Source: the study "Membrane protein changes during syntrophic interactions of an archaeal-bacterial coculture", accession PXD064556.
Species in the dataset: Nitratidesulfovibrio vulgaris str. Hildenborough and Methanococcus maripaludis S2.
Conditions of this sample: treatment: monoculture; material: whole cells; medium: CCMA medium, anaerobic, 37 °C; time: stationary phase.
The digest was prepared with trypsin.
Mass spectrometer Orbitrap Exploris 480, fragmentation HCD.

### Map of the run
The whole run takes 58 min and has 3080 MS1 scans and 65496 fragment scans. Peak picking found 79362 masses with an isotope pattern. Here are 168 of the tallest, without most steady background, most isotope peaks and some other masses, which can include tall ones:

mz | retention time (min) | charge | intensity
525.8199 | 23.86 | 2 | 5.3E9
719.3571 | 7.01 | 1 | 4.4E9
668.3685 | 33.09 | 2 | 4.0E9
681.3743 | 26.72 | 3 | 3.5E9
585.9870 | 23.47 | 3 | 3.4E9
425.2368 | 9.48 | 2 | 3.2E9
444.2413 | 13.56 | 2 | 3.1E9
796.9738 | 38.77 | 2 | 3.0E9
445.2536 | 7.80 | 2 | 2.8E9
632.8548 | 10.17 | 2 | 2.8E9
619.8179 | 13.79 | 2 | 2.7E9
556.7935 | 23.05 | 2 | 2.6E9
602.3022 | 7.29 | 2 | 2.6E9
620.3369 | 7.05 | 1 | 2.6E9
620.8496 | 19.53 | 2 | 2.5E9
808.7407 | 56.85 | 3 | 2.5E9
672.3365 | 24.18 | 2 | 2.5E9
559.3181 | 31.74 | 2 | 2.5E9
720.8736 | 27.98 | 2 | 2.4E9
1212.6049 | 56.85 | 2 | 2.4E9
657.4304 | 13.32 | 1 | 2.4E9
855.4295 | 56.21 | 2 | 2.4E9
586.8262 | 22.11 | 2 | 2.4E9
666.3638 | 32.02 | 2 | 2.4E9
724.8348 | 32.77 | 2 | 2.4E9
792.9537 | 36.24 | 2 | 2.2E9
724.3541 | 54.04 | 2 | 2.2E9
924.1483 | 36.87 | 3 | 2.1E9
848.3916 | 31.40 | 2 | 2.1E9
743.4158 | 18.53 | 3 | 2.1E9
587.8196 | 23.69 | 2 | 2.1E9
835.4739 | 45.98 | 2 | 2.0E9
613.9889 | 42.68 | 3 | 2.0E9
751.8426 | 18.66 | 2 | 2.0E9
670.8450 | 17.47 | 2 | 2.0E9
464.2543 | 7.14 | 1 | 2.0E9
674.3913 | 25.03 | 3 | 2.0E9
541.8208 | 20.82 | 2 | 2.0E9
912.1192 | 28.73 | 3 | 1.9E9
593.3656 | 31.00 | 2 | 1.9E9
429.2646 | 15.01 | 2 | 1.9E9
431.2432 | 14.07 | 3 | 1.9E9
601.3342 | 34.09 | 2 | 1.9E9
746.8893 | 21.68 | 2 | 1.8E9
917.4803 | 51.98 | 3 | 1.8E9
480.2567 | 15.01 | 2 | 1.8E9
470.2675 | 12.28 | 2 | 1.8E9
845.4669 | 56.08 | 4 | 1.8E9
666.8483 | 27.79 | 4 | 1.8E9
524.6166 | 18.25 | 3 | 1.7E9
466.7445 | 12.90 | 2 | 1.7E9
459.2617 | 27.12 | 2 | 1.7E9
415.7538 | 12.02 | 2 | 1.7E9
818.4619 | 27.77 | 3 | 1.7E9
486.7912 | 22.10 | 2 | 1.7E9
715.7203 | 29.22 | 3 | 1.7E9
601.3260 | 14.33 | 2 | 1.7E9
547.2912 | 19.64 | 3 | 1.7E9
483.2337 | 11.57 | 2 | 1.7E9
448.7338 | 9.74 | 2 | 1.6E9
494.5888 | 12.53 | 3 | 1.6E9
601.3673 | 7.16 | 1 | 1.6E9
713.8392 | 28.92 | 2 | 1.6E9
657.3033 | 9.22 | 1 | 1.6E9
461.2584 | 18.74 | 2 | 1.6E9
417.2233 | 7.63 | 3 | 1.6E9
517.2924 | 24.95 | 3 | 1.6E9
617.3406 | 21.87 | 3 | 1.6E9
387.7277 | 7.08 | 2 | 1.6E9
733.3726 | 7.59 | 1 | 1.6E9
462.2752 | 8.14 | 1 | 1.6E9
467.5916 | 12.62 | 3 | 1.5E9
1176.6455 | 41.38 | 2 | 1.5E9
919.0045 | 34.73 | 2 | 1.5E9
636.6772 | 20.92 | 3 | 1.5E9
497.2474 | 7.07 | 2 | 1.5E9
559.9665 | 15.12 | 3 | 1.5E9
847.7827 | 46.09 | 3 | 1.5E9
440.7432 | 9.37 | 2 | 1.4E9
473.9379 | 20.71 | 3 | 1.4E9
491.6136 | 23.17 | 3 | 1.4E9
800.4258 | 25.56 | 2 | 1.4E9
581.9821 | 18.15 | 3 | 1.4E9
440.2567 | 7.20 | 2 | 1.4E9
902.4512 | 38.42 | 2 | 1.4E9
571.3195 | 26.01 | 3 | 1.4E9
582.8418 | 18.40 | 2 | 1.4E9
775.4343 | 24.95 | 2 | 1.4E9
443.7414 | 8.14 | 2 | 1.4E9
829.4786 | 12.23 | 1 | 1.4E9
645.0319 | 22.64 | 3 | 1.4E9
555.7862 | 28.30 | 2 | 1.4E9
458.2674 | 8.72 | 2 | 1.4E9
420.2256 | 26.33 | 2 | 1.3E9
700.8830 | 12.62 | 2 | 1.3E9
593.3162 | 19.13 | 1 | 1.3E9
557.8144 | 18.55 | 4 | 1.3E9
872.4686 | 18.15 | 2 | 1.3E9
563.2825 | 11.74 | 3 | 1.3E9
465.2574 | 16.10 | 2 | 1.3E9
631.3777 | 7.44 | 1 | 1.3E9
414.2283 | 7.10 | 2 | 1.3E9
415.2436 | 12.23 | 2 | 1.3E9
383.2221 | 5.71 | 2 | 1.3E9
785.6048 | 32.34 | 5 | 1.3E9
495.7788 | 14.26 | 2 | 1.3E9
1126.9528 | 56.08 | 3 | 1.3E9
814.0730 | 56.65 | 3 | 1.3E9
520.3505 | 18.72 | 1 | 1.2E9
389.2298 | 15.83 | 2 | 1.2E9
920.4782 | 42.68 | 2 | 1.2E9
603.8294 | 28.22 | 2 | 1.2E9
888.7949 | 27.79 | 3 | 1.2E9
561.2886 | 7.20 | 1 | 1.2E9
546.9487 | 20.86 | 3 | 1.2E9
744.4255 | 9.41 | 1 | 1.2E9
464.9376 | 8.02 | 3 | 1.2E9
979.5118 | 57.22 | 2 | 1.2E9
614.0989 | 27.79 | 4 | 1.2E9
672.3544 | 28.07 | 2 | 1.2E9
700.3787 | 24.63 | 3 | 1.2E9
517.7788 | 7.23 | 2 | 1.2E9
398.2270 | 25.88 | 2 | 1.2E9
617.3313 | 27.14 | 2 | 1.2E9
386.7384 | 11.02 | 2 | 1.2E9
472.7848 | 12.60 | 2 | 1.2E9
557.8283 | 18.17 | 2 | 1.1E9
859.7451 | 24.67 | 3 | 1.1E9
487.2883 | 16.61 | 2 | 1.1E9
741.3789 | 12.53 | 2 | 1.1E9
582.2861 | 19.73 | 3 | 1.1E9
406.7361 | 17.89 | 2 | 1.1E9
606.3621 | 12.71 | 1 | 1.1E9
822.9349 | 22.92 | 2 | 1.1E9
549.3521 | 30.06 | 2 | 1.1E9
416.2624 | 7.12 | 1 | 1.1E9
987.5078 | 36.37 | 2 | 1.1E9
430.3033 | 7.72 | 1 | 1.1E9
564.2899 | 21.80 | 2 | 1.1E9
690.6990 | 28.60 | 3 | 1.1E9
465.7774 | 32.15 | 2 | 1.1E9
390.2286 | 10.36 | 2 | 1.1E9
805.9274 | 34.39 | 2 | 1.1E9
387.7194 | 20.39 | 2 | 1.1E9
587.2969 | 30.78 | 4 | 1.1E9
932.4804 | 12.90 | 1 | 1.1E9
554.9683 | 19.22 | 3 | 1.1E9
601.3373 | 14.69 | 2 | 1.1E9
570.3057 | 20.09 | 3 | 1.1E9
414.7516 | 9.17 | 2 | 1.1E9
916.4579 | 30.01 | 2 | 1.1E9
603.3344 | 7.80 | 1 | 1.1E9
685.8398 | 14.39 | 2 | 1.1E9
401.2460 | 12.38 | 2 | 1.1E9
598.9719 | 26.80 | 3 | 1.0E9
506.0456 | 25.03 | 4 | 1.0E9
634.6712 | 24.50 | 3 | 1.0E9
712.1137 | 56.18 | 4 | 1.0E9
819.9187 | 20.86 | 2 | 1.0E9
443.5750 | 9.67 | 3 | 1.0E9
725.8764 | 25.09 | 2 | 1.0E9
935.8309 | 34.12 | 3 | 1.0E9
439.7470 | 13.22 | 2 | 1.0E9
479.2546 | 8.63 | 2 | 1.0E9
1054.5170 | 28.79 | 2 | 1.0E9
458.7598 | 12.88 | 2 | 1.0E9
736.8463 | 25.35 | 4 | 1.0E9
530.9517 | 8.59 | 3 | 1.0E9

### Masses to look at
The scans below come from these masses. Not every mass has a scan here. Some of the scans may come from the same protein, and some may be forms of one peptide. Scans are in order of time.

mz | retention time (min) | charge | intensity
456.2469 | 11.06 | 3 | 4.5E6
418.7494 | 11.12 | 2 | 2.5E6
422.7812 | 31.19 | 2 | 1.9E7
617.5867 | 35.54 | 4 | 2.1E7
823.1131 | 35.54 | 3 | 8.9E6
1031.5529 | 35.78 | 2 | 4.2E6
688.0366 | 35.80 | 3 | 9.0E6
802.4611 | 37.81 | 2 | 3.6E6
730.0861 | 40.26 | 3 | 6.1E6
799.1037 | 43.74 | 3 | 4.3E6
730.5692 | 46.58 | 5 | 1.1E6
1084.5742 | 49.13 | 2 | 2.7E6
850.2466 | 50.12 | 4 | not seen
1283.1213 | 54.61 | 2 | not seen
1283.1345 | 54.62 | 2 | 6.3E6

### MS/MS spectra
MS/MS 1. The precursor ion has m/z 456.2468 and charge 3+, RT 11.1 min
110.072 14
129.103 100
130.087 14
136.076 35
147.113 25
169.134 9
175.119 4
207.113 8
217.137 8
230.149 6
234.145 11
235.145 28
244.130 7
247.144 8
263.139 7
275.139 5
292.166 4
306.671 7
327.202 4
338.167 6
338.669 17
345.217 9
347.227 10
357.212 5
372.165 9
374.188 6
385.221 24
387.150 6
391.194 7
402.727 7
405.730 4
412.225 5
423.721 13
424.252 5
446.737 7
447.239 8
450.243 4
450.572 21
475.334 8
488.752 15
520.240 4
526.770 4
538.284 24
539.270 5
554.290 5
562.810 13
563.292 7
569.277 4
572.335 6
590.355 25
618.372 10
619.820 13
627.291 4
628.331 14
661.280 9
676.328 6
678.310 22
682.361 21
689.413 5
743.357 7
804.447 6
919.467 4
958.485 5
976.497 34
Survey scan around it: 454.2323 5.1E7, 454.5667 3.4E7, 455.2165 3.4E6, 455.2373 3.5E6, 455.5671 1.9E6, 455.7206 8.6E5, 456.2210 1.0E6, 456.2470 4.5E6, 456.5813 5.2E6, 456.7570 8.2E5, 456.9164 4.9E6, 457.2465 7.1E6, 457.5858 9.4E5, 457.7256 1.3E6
Marked peaks: none
Candidate: unknown

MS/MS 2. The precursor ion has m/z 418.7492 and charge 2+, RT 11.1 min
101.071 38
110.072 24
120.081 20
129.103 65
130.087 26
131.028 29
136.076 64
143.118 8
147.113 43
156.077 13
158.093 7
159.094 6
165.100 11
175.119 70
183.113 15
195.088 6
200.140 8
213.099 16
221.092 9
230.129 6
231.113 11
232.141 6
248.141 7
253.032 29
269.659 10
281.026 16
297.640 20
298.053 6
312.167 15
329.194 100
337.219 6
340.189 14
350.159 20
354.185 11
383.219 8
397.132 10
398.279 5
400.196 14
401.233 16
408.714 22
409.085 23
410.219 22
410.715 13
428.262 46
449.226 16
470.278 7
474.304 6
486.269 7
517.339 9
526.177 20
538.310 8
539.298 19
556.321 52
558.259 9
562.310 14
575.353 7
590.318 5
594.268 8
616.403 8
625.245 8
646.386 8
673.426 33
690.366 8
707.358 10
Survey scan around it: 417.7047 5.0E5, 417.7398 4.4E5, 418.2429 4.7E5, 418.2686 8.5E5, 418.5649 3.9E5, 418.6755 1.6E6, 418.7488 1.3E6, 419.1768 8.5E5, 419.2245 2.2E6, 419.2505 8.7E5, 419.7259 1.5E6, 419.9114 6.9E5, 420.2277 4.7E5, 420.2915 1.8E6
Marked peaks: 147.113: y1 +K, 517.339: y4 +KIE, 616.403: y5 +V, 673.426: y6 +G, 337.219: y6^2+, 221.092: b2 +YG, 129.103: y1-H2O, 130.087: y1-NH3, 136.076: immonium Y
Candidate: YGVKIEK
Estimated probability: 50%
Next best: other - 50%
Source protein: Zinc metalloprotease (MMP0453, Q6M020), if the peptide is right

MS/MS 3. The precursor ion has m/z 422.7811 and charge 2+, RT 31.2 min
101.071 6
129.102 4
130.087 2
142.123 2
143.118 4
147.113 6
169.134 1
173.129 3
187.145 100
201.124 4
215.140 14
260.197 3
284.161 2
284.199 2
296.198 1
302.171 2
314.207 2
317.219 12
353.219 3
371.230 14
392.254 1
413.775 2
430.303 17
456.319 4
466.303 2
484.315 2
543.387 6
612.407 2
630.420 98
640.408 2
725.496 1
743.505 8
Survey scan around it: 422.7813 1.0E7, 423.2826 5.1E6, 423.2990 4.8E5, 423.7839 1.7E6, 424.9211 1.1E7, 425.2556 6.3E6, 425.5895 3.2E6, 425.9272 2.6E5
Marked peaks: 147.113: y1 +K, 260.197: y2 +I, 317.219: y3 +G, 430.303: y4 +L, 543.387: y5 +I, 630.420: y6 +S, 743.505: y7 +L, 215.140: b2 +TL, 302.171: b3 +S, 129.102: y1-H2O, 130.087: y1-NH3, 612.407: y6-H2O, 725.496: y7-H2O, 284.161: b3-H2O, 187.145: a2, 413.775: p-H2O^2+, 173.129: internal LS-CO, 201.124: internal LS, 284.199: internal ILG, 296.198: internal LSI-H2O, 314.207: internal LSI, 371.230: internal SILG
Candidate: TLSILGIK
Estimated probability: 50%
Next best: TLSILGLK - 50%
These differ only by I and L, which have the same mass.
Source protein: Zinc metalloprotease (MMP0453, Q6M020)

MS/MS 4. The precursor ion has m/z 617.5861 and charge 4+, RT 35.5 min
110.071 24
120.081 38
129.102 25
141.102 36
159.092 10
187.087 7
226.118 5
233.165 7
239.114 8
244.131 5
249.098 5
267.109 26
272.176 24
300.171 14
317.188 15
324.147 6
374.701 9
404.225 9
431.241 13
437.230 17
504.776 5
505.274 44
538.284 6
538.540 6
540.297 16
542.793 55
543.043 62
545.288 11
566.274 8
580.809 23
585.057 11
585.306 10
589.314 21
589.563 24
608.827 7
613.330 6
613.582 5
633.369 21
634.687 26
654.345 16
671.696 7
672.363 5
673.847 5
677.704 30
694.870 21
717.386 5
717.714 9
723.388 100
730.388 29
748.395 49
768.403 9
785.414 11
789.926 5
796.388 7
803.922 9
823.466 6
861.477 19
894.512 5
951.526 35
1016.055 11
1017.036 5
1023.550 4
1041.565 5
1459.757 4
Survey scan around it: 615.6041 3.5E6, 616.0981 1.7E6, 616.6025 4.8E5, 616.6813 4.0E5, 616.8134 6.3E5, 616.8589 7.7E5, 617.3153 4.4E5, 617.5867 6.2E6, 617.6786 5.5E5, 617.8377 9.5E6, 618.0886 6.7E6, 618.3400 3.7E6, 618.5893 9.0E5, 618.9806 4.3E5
Marked peaks: 861.477: y7, 431.241: y7^2+, 504.776: y8^2+ +F, 239.114: b3^2+ +(+42.01)-MRF, 796.388: b5 +YR, 608.827: b9^2+, 1459.757: b12 +GSV, 730.388: b12^2+, 803.922: b13^2+ +F, 545.288: y9-H2O^2+, 589.314: y10-NH3^2+, 672.363: b11-NH3^2+, 613.330: p-NH3^4+, 120.081: immonium F, 613.582: p-NH3^4+ iso1
Candidate: (+42.01)-MRFYRPPIIGSVFRTDRSAR
Estimated probability: 90%
Source protein: HAMP domain/sigma-54 interaction domain protein (DVU_0151, Q72FR2, Nitratidesulfovibrio vulgaris)

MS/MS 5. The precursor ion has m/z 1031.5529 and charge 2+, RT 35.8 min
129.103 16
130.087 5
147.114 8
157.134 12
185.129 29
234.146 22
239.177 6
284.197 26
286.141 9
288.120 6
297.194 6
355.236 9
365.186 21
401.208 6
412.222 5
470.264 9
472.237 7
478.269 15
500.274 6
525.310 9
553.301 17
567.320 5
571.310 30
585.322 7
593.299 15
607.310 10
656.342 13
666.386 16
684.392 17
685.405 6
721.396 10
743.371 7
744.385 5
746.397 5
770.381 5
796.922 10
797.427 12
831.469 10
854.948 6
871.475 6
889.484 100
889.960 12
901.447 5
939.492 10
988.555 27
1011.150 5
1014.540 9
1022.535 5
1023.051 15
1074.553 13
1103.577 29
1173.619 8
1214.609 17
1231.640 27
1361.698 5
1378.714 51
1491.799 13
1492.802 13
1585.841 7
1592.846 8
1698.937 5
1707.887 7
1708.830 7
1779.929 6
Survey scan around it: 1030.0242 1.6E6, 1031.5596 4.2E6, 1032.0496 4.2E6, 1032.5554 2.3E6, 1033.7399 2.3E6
Marked peaks: 147.114: y1 +K, 234.146: y2 +S, 365.186: y3 +M, 478.269: y4 +I, 593.299: y5 +D, 721.396: y6 +K, 889.484: y8 +PA, 988.555: y9 +V, 1103.577: y10 +D, 1231.640: y11 +Q, 1378.714: y12 +F, 1491.799: y13 +L, 746.397: y13^2+, 1592.846: y14 +T, 796.922: y14^2+, 1707.887: y15 +D, 889.960: y16^2+ +A, 939.492: y17^2+ +V, 185.129: b2 +AL, 284.197: b3 +V, 355.236: b4 +A, 470.264: b5 +D, 571.310: b6 +T, 684.392: b7 +L, 831.469: b8 +F, 1074.553: b10 +QD, 1173.619: b11 +V, 129.103: y1-H2O, 130.087: y1-NH3, 871.475: y8-H2O, 1214.609: y11-NH3, 607.310: y11-H2O^2+, 1361.698: y12-NH3, 553.301: b6-H2O, 666.386: b7-H2O, 157.134: a2, 1022.535: p-H2O^2+, 1023.051: p-NH3^2+, 286.141: internal VAD, 288.120: internal ADT, 297.194: internal PAK, 401.208: internal ADTL, 412.222: internal PAKD, 656.342: internal PAKDIM, 797.427: y14^2+ iso1, 1492.802: y13 iso1
Candidate: ALVADTLFQDVPAKDIMSK
Estimated probability: 99%
Source protein: Zinc metalloprotease (MMP0453, Q6M020)

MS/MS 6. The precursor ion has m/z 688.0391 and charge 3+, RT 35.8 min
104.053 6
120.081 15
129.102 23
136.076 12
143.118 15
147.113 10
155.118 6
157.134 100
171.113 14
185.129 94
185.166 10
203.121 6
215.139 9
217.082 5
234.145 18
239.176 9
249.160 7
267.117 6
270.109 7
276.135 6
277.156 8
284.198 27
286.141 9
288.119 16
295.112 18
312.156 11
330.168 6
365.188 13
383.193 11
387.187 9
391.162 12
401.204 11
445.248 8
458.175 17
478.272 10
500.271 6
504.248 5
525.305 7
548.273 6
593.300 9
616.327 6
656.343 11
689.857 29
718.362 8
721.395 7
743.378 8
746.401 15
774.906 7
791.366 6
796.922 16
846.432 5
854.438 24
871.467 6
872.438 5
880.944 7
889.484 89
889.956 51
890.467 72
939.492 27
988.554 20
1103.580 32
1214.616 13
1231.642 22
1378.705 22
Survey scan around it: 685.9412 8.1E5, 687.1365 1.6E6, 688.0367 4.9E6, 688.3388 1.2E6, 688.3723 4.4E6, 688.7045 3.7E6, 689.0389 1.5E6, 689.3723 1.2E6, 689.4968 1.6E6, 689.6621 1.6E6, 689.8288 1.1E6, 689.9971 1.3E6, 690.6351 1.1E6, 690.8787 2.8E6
Same neutral mass as scan 5, in a different charge state and at about the same time. The peaks in common include that scan's y9, y10, y11, y12, y13^2+, y14^2+, y16^2+ and y17^2+.
Marked peaks: 147.113: y1 +K, 234.145: y2 +S, 365.188: y3 +M, 478.272: y4 +I, 593.300: y5 +D, 721.395: y6 +K, 889.484: y8 +PA, 445.248: y8^2+, 988.554: y9 +V, 1103.580: y10 +D, 1231.642: y11 +Q, 616.327: y11^2+, 1378.705: y12 +F, 689.857: y12^2+, 746.401: y13^2+ +L, 796.922: y14^2+ +T, 854.438: y15^2+ +D, 889.956: y16^2+ +A, 939.492: y17^2+ +V, 185.129: b2 +AL, 284.198: b3 +V, 129.102: y1-H2O, 871.467: y8-H2O, 1214.616: y11-NH3, 880.944: y16-H2O^2+, 157.134: a2, 143.118: internal VA-CO, 171.113: internal VA, 215.139: internal TL, 217.082: internal DT, 270.109: internal ADT-H2O, 276.135: internal FQ, 286.141: internal VAD, 288.119: internal ADT, 312.156: internal DVP, 330.168: internal DTL, 383.193: internal DVPA, 387.187: internal VADT, 391.162: internal FQD, 401.204: internal ADTL, 504.248: internal LFQD, 525.305: internal PAKDI, 656.343: internal PAKDIM, 104.053: immonium M, 120.081: immonium F
Candidate: ALVADTLFQDVPAKDIMSK
Estimated probability: 99%
Source protein: Zinc metalloprotease (MMP0453, Q6M020)

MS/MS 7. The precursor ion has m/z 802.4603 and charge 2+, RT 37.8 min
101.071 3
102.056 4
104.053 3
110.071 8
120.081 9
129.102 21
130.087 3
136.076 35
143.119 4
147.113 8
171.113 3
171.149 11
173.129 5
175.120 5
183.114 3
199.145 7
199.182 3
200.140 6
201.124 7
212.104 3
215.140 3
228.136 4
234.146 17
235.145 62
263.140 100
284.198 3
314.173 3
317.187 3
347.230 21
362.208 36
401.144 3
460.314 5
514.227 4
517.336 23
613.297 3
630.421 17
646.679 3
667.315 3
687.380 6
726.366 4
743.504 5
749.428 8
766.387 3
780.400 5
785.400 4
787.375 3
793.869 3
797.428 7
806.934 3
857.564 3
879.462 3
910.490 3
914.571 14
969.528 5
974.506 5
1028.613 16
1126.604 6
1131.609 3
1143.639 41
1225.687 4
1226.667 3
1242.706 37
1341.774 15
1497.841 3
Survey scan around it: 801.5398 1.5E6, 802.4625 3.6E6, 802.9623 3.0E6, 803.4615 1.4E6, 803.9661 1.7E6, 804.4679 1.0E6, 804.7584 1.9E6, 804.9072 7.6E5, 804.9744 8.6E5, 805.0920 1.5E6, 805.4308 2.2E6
Marked peaks: 147.113: y1 +K, 234.146: y2 +S, 347.230: y3 +I, 460.314: y4 +I, 517.336: y5 +G, 630.421: y6 +L, 743.504: y7 +I, 914.571: y9 +GN, 1028.613: y10 +N, 1143.639: y11 +D, 1242.706: y12 +V, 1341.774: y13 +V, 263.140: b2 +VY, 362.208: b3 +V, 129.102: y1-H2O, 130.087: y1-NH3, 1225.687: y12-NH3, 235.145: a2, 143.119: internal LG-CO, 171.113: internal LG, 171.149: internal VV-CO, 173.129: internal IS-CO, 183.114: internal IS-H2O, 199.145: internal VV, 200.140: internal NI-CO, 201.124: internal IS, 228.136: internal NI, 284.198: internal ILG, 314.173: internal VVD, 401.144: internal DNGN, 136.076: immonium Y
Candidate: VYVVDNGNILGIISK
Estimated probability: 99%
Source protein: Zinc metalloprotease (MMP0453, Q6M020)

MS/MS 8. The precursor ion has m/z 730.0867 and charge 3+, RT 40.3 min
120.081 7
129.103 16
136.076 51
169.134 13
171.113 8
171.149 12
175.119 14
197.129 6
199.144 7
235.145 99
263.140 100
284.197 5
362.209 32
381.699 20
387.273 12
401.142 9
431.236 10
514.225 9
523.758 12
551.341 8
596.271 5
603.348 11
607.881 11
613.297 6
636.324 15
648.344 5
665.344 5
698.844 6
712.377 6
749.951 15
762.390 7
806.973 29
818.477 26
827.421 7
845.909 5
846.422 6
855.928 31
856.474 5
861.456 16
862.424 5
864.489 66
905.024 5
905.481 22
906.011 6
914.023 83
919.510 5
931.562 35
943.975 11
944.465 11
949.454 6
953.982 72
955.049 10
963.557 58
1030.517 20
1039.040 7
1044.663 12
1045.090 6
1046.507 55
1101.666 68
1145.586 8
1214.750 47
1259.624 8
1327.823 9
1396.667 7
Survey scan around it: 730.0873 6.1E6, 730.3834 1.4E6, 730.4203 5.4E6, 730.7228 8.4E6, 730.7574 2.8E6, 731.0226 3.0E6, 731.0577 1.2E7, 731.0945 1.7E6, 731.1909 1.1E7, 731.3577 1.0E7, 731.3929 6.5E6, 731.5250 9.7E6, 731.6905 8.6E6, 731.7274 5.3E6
Against scan 7, the neutral mass is about 584.33 Da heavier. The peaks in common include scan 7's b2 and b3. Shifted by that mass: scan 7's y2 to 818.477 (y7 here), y3 to 931.562 (y8 here), y5 to 1101.666 (y10 here), y6 to 1214.750 (y11 here), y7 to 1327.823 (y12 here).
Marked peaks: 175.119: y1 +R, 387.273: y3 +IV, 603.348: y5 +TD, 818.477: y7 +SK, 931.562: y8 +I, 1101.666: y10 +GI, 551.341: y10^2+, 1214.750: y11 +L, 607.881: y11^2+, 1327.823: y12 +I, 749.951: y14^2+ +GN, 806.973: y15^2+ +N, 864.489: y16^2+ +D, 914.023: y17^2+ +V, 963.557: y18^2+ +V, 1045.090: y19^2+ +Y, 263.140: b2 +VY, 362.209: b3 +V, 905.024: y17-H2O^2+, 955.049: y18-NH3^2+, 235.145: a2, 171.113: internal LG, 171.149: internal VV-CO, 199.144: internal VV, 284.197: internal ILG, 401.142: internal DNGN, 136.076: immonium Y
Candidate: VYVVDNGNILGIISKTDIVR
Estimated probability: 99%
Source protein: Zinc metalloprotease (MMP0453, Q6M020)

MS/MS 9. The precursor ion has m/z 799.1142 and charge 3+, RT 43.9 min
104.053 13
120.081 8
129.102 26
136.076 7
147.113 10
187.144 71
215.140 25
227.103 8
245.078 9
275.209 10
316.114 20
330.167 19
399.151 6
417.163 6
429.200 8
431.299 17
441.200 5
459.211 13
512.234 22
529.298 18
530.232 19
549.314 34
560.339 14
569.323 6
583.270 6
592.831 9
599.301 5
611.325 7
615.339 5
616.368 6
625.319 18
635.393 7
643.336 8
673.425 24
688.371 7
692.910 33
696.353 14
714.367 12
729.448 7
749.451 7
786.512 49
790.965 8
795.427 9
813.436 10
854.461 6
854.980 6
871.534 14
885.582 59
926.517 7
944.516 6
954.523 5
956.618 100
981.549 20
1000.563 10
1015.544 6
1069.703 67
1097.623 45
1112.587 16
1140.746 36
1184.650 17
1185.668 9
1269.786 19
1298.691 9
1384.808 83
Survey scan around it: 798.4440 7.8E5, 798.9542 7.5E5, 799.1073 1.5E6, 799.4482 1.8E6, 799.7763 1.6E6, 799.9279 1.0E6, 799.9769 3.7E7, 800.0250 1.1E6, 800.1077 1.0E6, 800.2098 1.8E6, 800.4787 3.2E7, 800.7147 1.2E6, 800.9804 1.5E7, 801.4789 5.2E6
Marked peaks: 147.113: y1 +K, 187.144: y3^2+ +LI, 616.368: y5 +NE, 729.448: y6 +L, 871.534: y8 +AA, 1000.563: y9 +E, 1097.623: y10 +P, 549.314: y10^2+, 1184.650: y11 +S, 592.831: y11^2+, 688.371: b6, 981.549: b9 +PPV, 1112.587: b10 +M, 1298.691: b12 +VS, 129.102: y1-H2O, 611.325: internal PPVMVS, 104.053: immonium M
Candidate: VKEIMSPPVMVSPEAALNELIK
Estimated probability: 90%
Source protein: Zinc metalloprotease (MMP0453, Q6M020)
Probable second peptide in the scan: TIDEALAVLLEGVKK [z=2] - 215.140: b2, 275.209: y2, 330.167: b3, 431.299: y4, 459.211: b4, 560.339: y5, 643.336: b6, 673.425: y6, 714.367: b7, 786.512: y7, 813.436: b8, 885.582: y8, 926.517: b9, 956.618: y9, 1069.703: y10, 1269.786: y12, 1384.808: y13

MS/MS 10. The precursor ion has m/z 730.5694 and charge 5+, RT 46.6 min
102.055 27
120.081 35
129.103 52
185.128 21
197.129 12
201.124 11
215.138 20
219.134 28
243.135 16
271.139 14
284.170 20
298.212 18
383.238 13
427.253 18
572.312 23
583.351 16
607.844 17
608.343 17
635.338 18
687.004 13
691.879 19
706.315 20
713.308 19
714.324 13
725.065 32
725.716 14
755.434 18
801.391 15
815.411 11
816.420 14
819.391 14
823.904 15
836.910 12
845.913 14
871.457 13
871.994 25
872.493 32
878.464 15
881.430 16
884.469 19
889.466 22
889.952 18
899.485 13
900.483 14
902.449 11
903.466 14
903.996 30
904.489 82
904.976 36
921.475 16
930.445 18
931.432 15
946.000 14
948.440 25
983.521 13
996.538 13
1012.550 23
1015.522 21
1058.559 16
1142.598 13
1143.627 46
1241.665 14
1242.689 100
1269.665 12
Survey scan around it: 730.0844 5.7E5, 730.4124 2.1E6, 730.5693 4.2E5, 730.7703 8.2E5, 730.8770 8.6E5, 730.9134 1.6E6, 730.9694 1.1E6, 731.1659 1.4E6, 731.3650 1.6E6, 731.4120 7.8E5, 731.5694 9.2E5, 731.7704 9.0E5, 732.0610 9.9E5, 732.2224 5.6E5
Marked peaks: none
Candidate: not identified

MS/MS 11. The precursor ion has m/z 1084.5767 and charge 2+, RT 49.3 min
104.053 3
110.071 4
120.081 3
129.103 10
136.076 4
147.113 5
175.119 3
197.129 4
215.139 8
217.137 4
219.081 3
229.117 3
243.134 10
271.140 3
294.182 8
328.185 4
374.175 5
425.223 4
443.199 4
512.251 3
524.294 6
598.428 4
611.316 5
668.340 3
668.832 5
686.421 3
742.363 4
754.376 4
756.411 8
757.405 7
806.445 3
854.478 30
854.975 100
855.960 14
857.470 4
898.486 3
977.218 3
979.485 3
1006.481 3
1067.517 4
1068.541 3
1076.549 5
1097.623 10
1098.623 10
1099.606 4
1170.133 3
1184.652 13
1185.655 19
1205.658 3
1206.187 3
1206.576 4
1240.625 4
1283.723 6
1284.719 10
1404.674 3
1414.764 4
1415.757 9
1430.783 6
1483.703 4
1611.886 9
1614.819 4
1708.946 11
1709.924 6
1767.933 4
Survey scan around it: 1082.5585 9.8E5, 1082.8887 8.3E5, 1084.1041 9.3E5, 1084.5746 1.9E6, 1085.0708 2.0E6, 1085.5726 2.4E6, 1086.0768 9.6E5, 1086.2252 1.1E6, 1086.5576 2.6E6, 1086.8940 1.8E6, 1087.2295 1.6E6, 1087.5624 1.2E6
Relative to scan 9, this peptide measures about 227.18 Da lighter. Shared peaks include that scan's y1, y10 and y11. Shifted by that mass: that scan's b9 to 754.376 (b7 here).
Marked peaks: 147.113: y1 +K, 1097.623: y10, 1184.652: y11 +S, 1283.723: y12 +V, 1414.764: y13 +M, 854.478: y16^2+ +PPV, 243.134: b2 +EI, 374.175: b3 +M, 754.376: b7, 129.103: y1-H2O, 443.199: b4-H2O, 215.139: a2, 294.182: internal PPV, 425.223: internal PPVM, 524.294: internal PPVMV, 104.053: immonium M, 1098.623: y10 iso1, 1284.719: y12 iso1
Candidate: EIMSPPVMVSPEAALNELIK
Estimated probability: 90%
Source protein: Zinc metalloprotease (MMP0453, Q6M020)

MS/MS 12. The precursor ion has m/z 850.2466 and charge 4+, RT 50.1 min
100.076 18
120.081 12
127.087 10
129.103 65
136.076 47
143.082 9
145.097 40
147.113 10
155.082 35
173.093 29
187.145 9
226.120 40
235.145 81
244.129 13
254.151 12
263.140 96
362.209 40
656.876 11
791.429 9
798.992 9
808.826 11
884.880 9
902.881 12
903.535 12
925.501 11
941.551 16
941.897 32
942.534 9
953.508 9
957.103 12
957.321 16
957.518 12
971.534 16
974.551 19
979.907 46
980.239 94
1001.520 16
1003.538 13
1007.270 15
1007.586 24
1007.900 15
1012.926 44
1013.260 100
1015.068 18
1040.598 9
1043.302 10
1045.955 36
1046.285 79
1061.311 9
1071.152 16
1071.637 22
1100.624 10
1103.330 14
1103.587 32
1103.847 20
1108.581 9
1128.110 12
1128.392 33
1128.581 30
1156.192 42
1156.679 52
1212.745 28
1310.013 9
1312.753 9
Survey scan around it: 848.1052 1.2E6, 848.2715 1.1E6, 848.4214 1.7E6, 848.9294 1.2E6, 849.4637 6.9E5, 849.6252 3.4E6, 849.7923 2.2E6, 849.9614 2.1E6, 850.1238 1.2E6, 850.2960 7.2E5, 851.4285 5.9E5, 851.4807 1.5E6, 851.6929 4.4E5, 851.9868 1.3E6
Marked peaks: 798.992: y14^2+, 1071.152: y19^2+, 1156.192: y21^2+ +GI, 1212.745: y22^2+ +L, 808.826: y22^3+, 903.535: y25^3+ +GNI, 941.551: y26^3+ +N, 979.907: y27^3+ +D, 1012.926: y28^3+ +V, 1045.955: y29^3+ +V, 263.140: b2 +VY, 362.209: b3 +V, 235.145: a2, 136.076: immonium Y, 980.239: y27^3+ iso1, 1013.260: y28^3+ iso1, 1046.285: y29^3+ iso1
Candidate: VYVVDNGNILGIISKTDIVRTLSILGIKNNR
Estimated probability: 45%
Next best: VYVVDNGNILGIISKTDIVRTLSILGLKNNR - 45%
These differ only by I and L, which have the same mass.
Source protein: Zinc metalloprotease (MMP0453, Q6M020)

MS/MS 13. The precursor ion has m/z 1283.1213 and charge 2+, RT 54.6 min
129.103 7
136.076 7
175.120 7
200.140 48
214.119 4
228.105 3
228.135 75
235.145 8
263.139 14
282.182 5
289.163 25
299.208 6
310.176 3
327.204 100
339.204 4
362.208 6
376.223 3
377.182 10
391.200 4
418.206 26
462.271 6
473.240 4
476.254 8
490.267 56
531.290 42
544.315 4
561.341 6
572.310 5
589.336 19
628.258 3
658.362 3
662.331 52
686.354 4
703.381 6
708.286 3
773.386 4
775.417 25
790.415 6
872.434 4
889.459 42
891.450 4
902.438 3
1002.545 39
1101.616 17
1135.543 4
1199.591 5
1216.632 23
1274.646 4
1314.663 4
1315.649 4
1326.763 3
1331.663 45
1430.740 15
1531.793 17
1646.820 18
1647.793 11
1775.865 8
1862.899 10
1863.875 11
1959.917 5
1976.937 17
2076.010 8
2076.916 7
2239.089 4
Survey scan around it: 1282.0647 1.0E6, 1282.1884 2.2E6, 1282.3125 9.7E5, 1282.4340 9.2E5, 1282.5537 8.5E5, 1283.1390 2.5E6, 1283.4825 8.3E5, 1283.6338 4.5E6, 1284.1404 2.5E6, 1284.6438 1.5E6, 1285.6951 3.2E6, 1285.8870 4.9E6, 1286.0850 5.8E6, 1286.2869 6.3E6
Marked peaks: 175.120: y1 +R, 289.163: y2 +N, 418.206: y3 +E, 531.290: y4 +L, 662.331: y5 +M, 775.417: y6 +L, 889.459: y7 +N, 1002.545: y8 +L, 1101.616: y9 +V, 1216.632: y10 +D, 1331.663: y11 +D, 1430.740: y12 +V, 1531.793: y13 +T, 1646.820: y14 +D, 1775.865: y15 +E, 1862.899: y16 +S, 1976.937: y17 +N, 2076.010: y18 +V, 2239.089: y19 +Y, 228.135: b2 +NI, 327.204: b3 +V, 490.267: b4 +Y, 589.336: b5 +V, 703.381: b6 +N, 790.415: b7 +S, 1135.543: b10 +EDT, 872.434: y7-NH3, 1959.917: y17-NH3, 310.176: b3-NH3, 473.240: b4-NH3, 572.310: b5-NH3, 686.354: b6-NH3, 773.386: b7-NH3, 902.438: b8-NH3, 200.140: a2, 299.208: a3, 462.271: a4, 561.341: a5, 214.119: internal VN, 235.145: internal VY-CO, 263.139: internal VY, 362.208: internal VYV, 376.223: internal IVY, 377.182: internal YVN, 476.254: internal VYVN, 136.076: immonium Y
Candidate: NIVYVNSEDTVDDVLNLMLENR
Estimated probability: 90%
Source protein: Zinc metalloprotease (MMP0453, Q6M020)

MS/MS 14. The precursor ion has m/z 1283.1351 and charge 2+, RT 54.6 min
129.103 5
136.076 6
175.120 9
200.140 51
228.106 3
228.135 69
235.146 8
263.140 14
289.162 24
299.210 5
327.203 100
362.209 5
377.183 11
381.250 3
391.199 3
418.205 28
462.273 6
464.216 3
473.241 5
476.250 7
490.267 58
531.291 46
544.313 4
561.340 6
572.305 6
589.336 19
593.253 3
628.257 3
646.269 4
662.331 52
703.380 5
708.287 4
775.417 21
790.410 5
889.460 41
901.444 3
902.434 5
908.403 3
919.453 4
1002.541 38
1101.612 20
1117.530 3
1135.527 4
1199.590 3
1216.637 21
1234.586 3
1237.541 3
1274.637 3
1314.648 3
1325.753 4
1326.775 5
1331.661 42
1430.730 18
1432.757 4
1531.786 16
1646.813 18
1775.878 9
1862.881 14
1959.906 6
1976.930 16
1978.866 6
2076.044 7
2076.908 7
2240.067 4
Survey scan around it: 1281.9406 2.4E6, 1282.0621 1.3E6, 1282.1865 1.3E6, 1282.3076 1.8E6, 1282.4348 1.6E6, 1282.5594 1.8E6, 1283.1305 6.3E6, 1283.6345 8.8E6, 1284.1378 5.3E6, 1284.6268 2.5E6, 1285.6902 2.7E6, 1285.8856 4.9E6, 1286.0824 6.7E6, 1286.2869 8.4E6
Same precursor as scan 13 and at about the same time. Recurring here: that scan's y9, y10, y11, y12, y13, y14, y16 and y17.
Marked peaks: 175.120: y1 +R, 289.162: y2 +N, 418.205: y3 +E, 531.291: y4 +L, 662.331: y5 +M, 775.417: y6 +L, 889.460: y7 +N, 1002.541: y8 +L, 1101.612: y9 +V, 1216.637: y10 +D, 1331.661: y11 +D, 1430.730: y12 +V, 1531.786: y13 +T, 1646.813: y14 +D, 1862.881: y16 +SE, 1976.930: y17 +N, 228.135: b2 +NI, 327.203: b3 +V, 490.267: b4 +Y, 589.336: b5 +V, 703.380: b6 +N, 790.410: b7 +S, 919.453: b8 +E, 1135.527: b10 +DT, 1314.648: y11-NH3, 1959.906: y17-NH3, 473.241: b4-NH3, 572.305: b5-NH3, 901.444: b8-H2O, 902.434: b8-NH3, 200.140: a2, 299.210: a3, 462.273: a4, 561.340: a5, 235.146: internal VY-CO, 263.140: internal VY, 362.209: internal VYV, 377.183: internal YVN, 464.216: internal YVNS, 476.250: internal VYVN, 136.076: immonium Y
Candidate: NIVYVNSEDTVDDVLNLMLENR
Estimated probability: 99%
Source protein: Zinc metalloprotease (MMP0453, Q6M020)

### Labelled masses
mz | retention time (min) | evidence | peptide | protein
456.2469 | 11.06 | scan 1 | unassigned | -
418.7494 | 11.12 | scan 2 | YGVKIEK (uncertain) | Zinc metalloprotease (Q6M020), if the peptide is right
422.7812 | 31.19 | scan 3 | TLSILGIK (I or L uncertain) | Zinc metalloprotease (Q6M020)
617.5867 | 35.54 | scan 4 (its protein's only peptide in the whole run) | (+42.01)-MRFYRPPIIGSVFRTDRSAR | HAMP domain/sigma-54 interaction domain protein (Q72FR2) (rests on one peptide)
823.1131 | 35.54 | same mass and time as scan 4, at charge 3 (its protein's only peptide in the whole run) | (+42.01)-MRFYRPPIIGSVFRTDRSAR | HAMP domain/sigma-54 interaction domain protein (Q72FR2) (rests on one peptide)
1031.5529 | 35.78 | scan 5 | ALVADTLFQDVPAKDIMSK | Zinc metalloprotease (Q6M020)
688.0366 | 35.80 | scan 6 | ALVADTLFQDVPAKDIMSK | Zinc metalloprotease (Q6M020)
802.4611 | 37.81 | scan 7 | VYVVDNGNILGIISK | Zinc metalloprotease (Q6M020)
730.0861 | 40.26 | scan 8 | VYVVDNGNILGIISKTDIVR | Zinc metalloprotease (Q6M020)
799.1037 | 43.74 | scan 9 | VKEIMSPPVMVSPEAALNELIK | Zinc metalloprotease (Q6M020)
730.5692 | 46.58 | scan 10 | unassigned | -
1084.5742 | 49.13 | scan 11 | EIMSPPVMVSPEAALNELIK | Zinc metalloprotease (Q6M020)
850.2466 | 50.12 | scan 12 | VYVVDNGNILGIISKTDIVRTLSILGIKNNR (I or L uncertain) | Zinc metalloprotease (Q6M020)
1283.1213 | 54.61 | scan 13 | NIVYVNSEDTVDDVLNLMLENR | Zinc metalloprotease (Q6M020)
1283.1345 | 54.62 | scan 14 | NIVYVNSEDTVDDVLNLMLENR | Zinc metalloprotease (Q6M020)

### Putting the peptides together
- Scans 3, 5, 6, 7, 8, 9, 11, 12, 13 and 14: 8 peptides of Zinc metalloprotease (MMP0453, Q6M020). These scans cover residues 198-238, 269-290 and 298-328 of its 328 residues. Scan 2 may belong here too.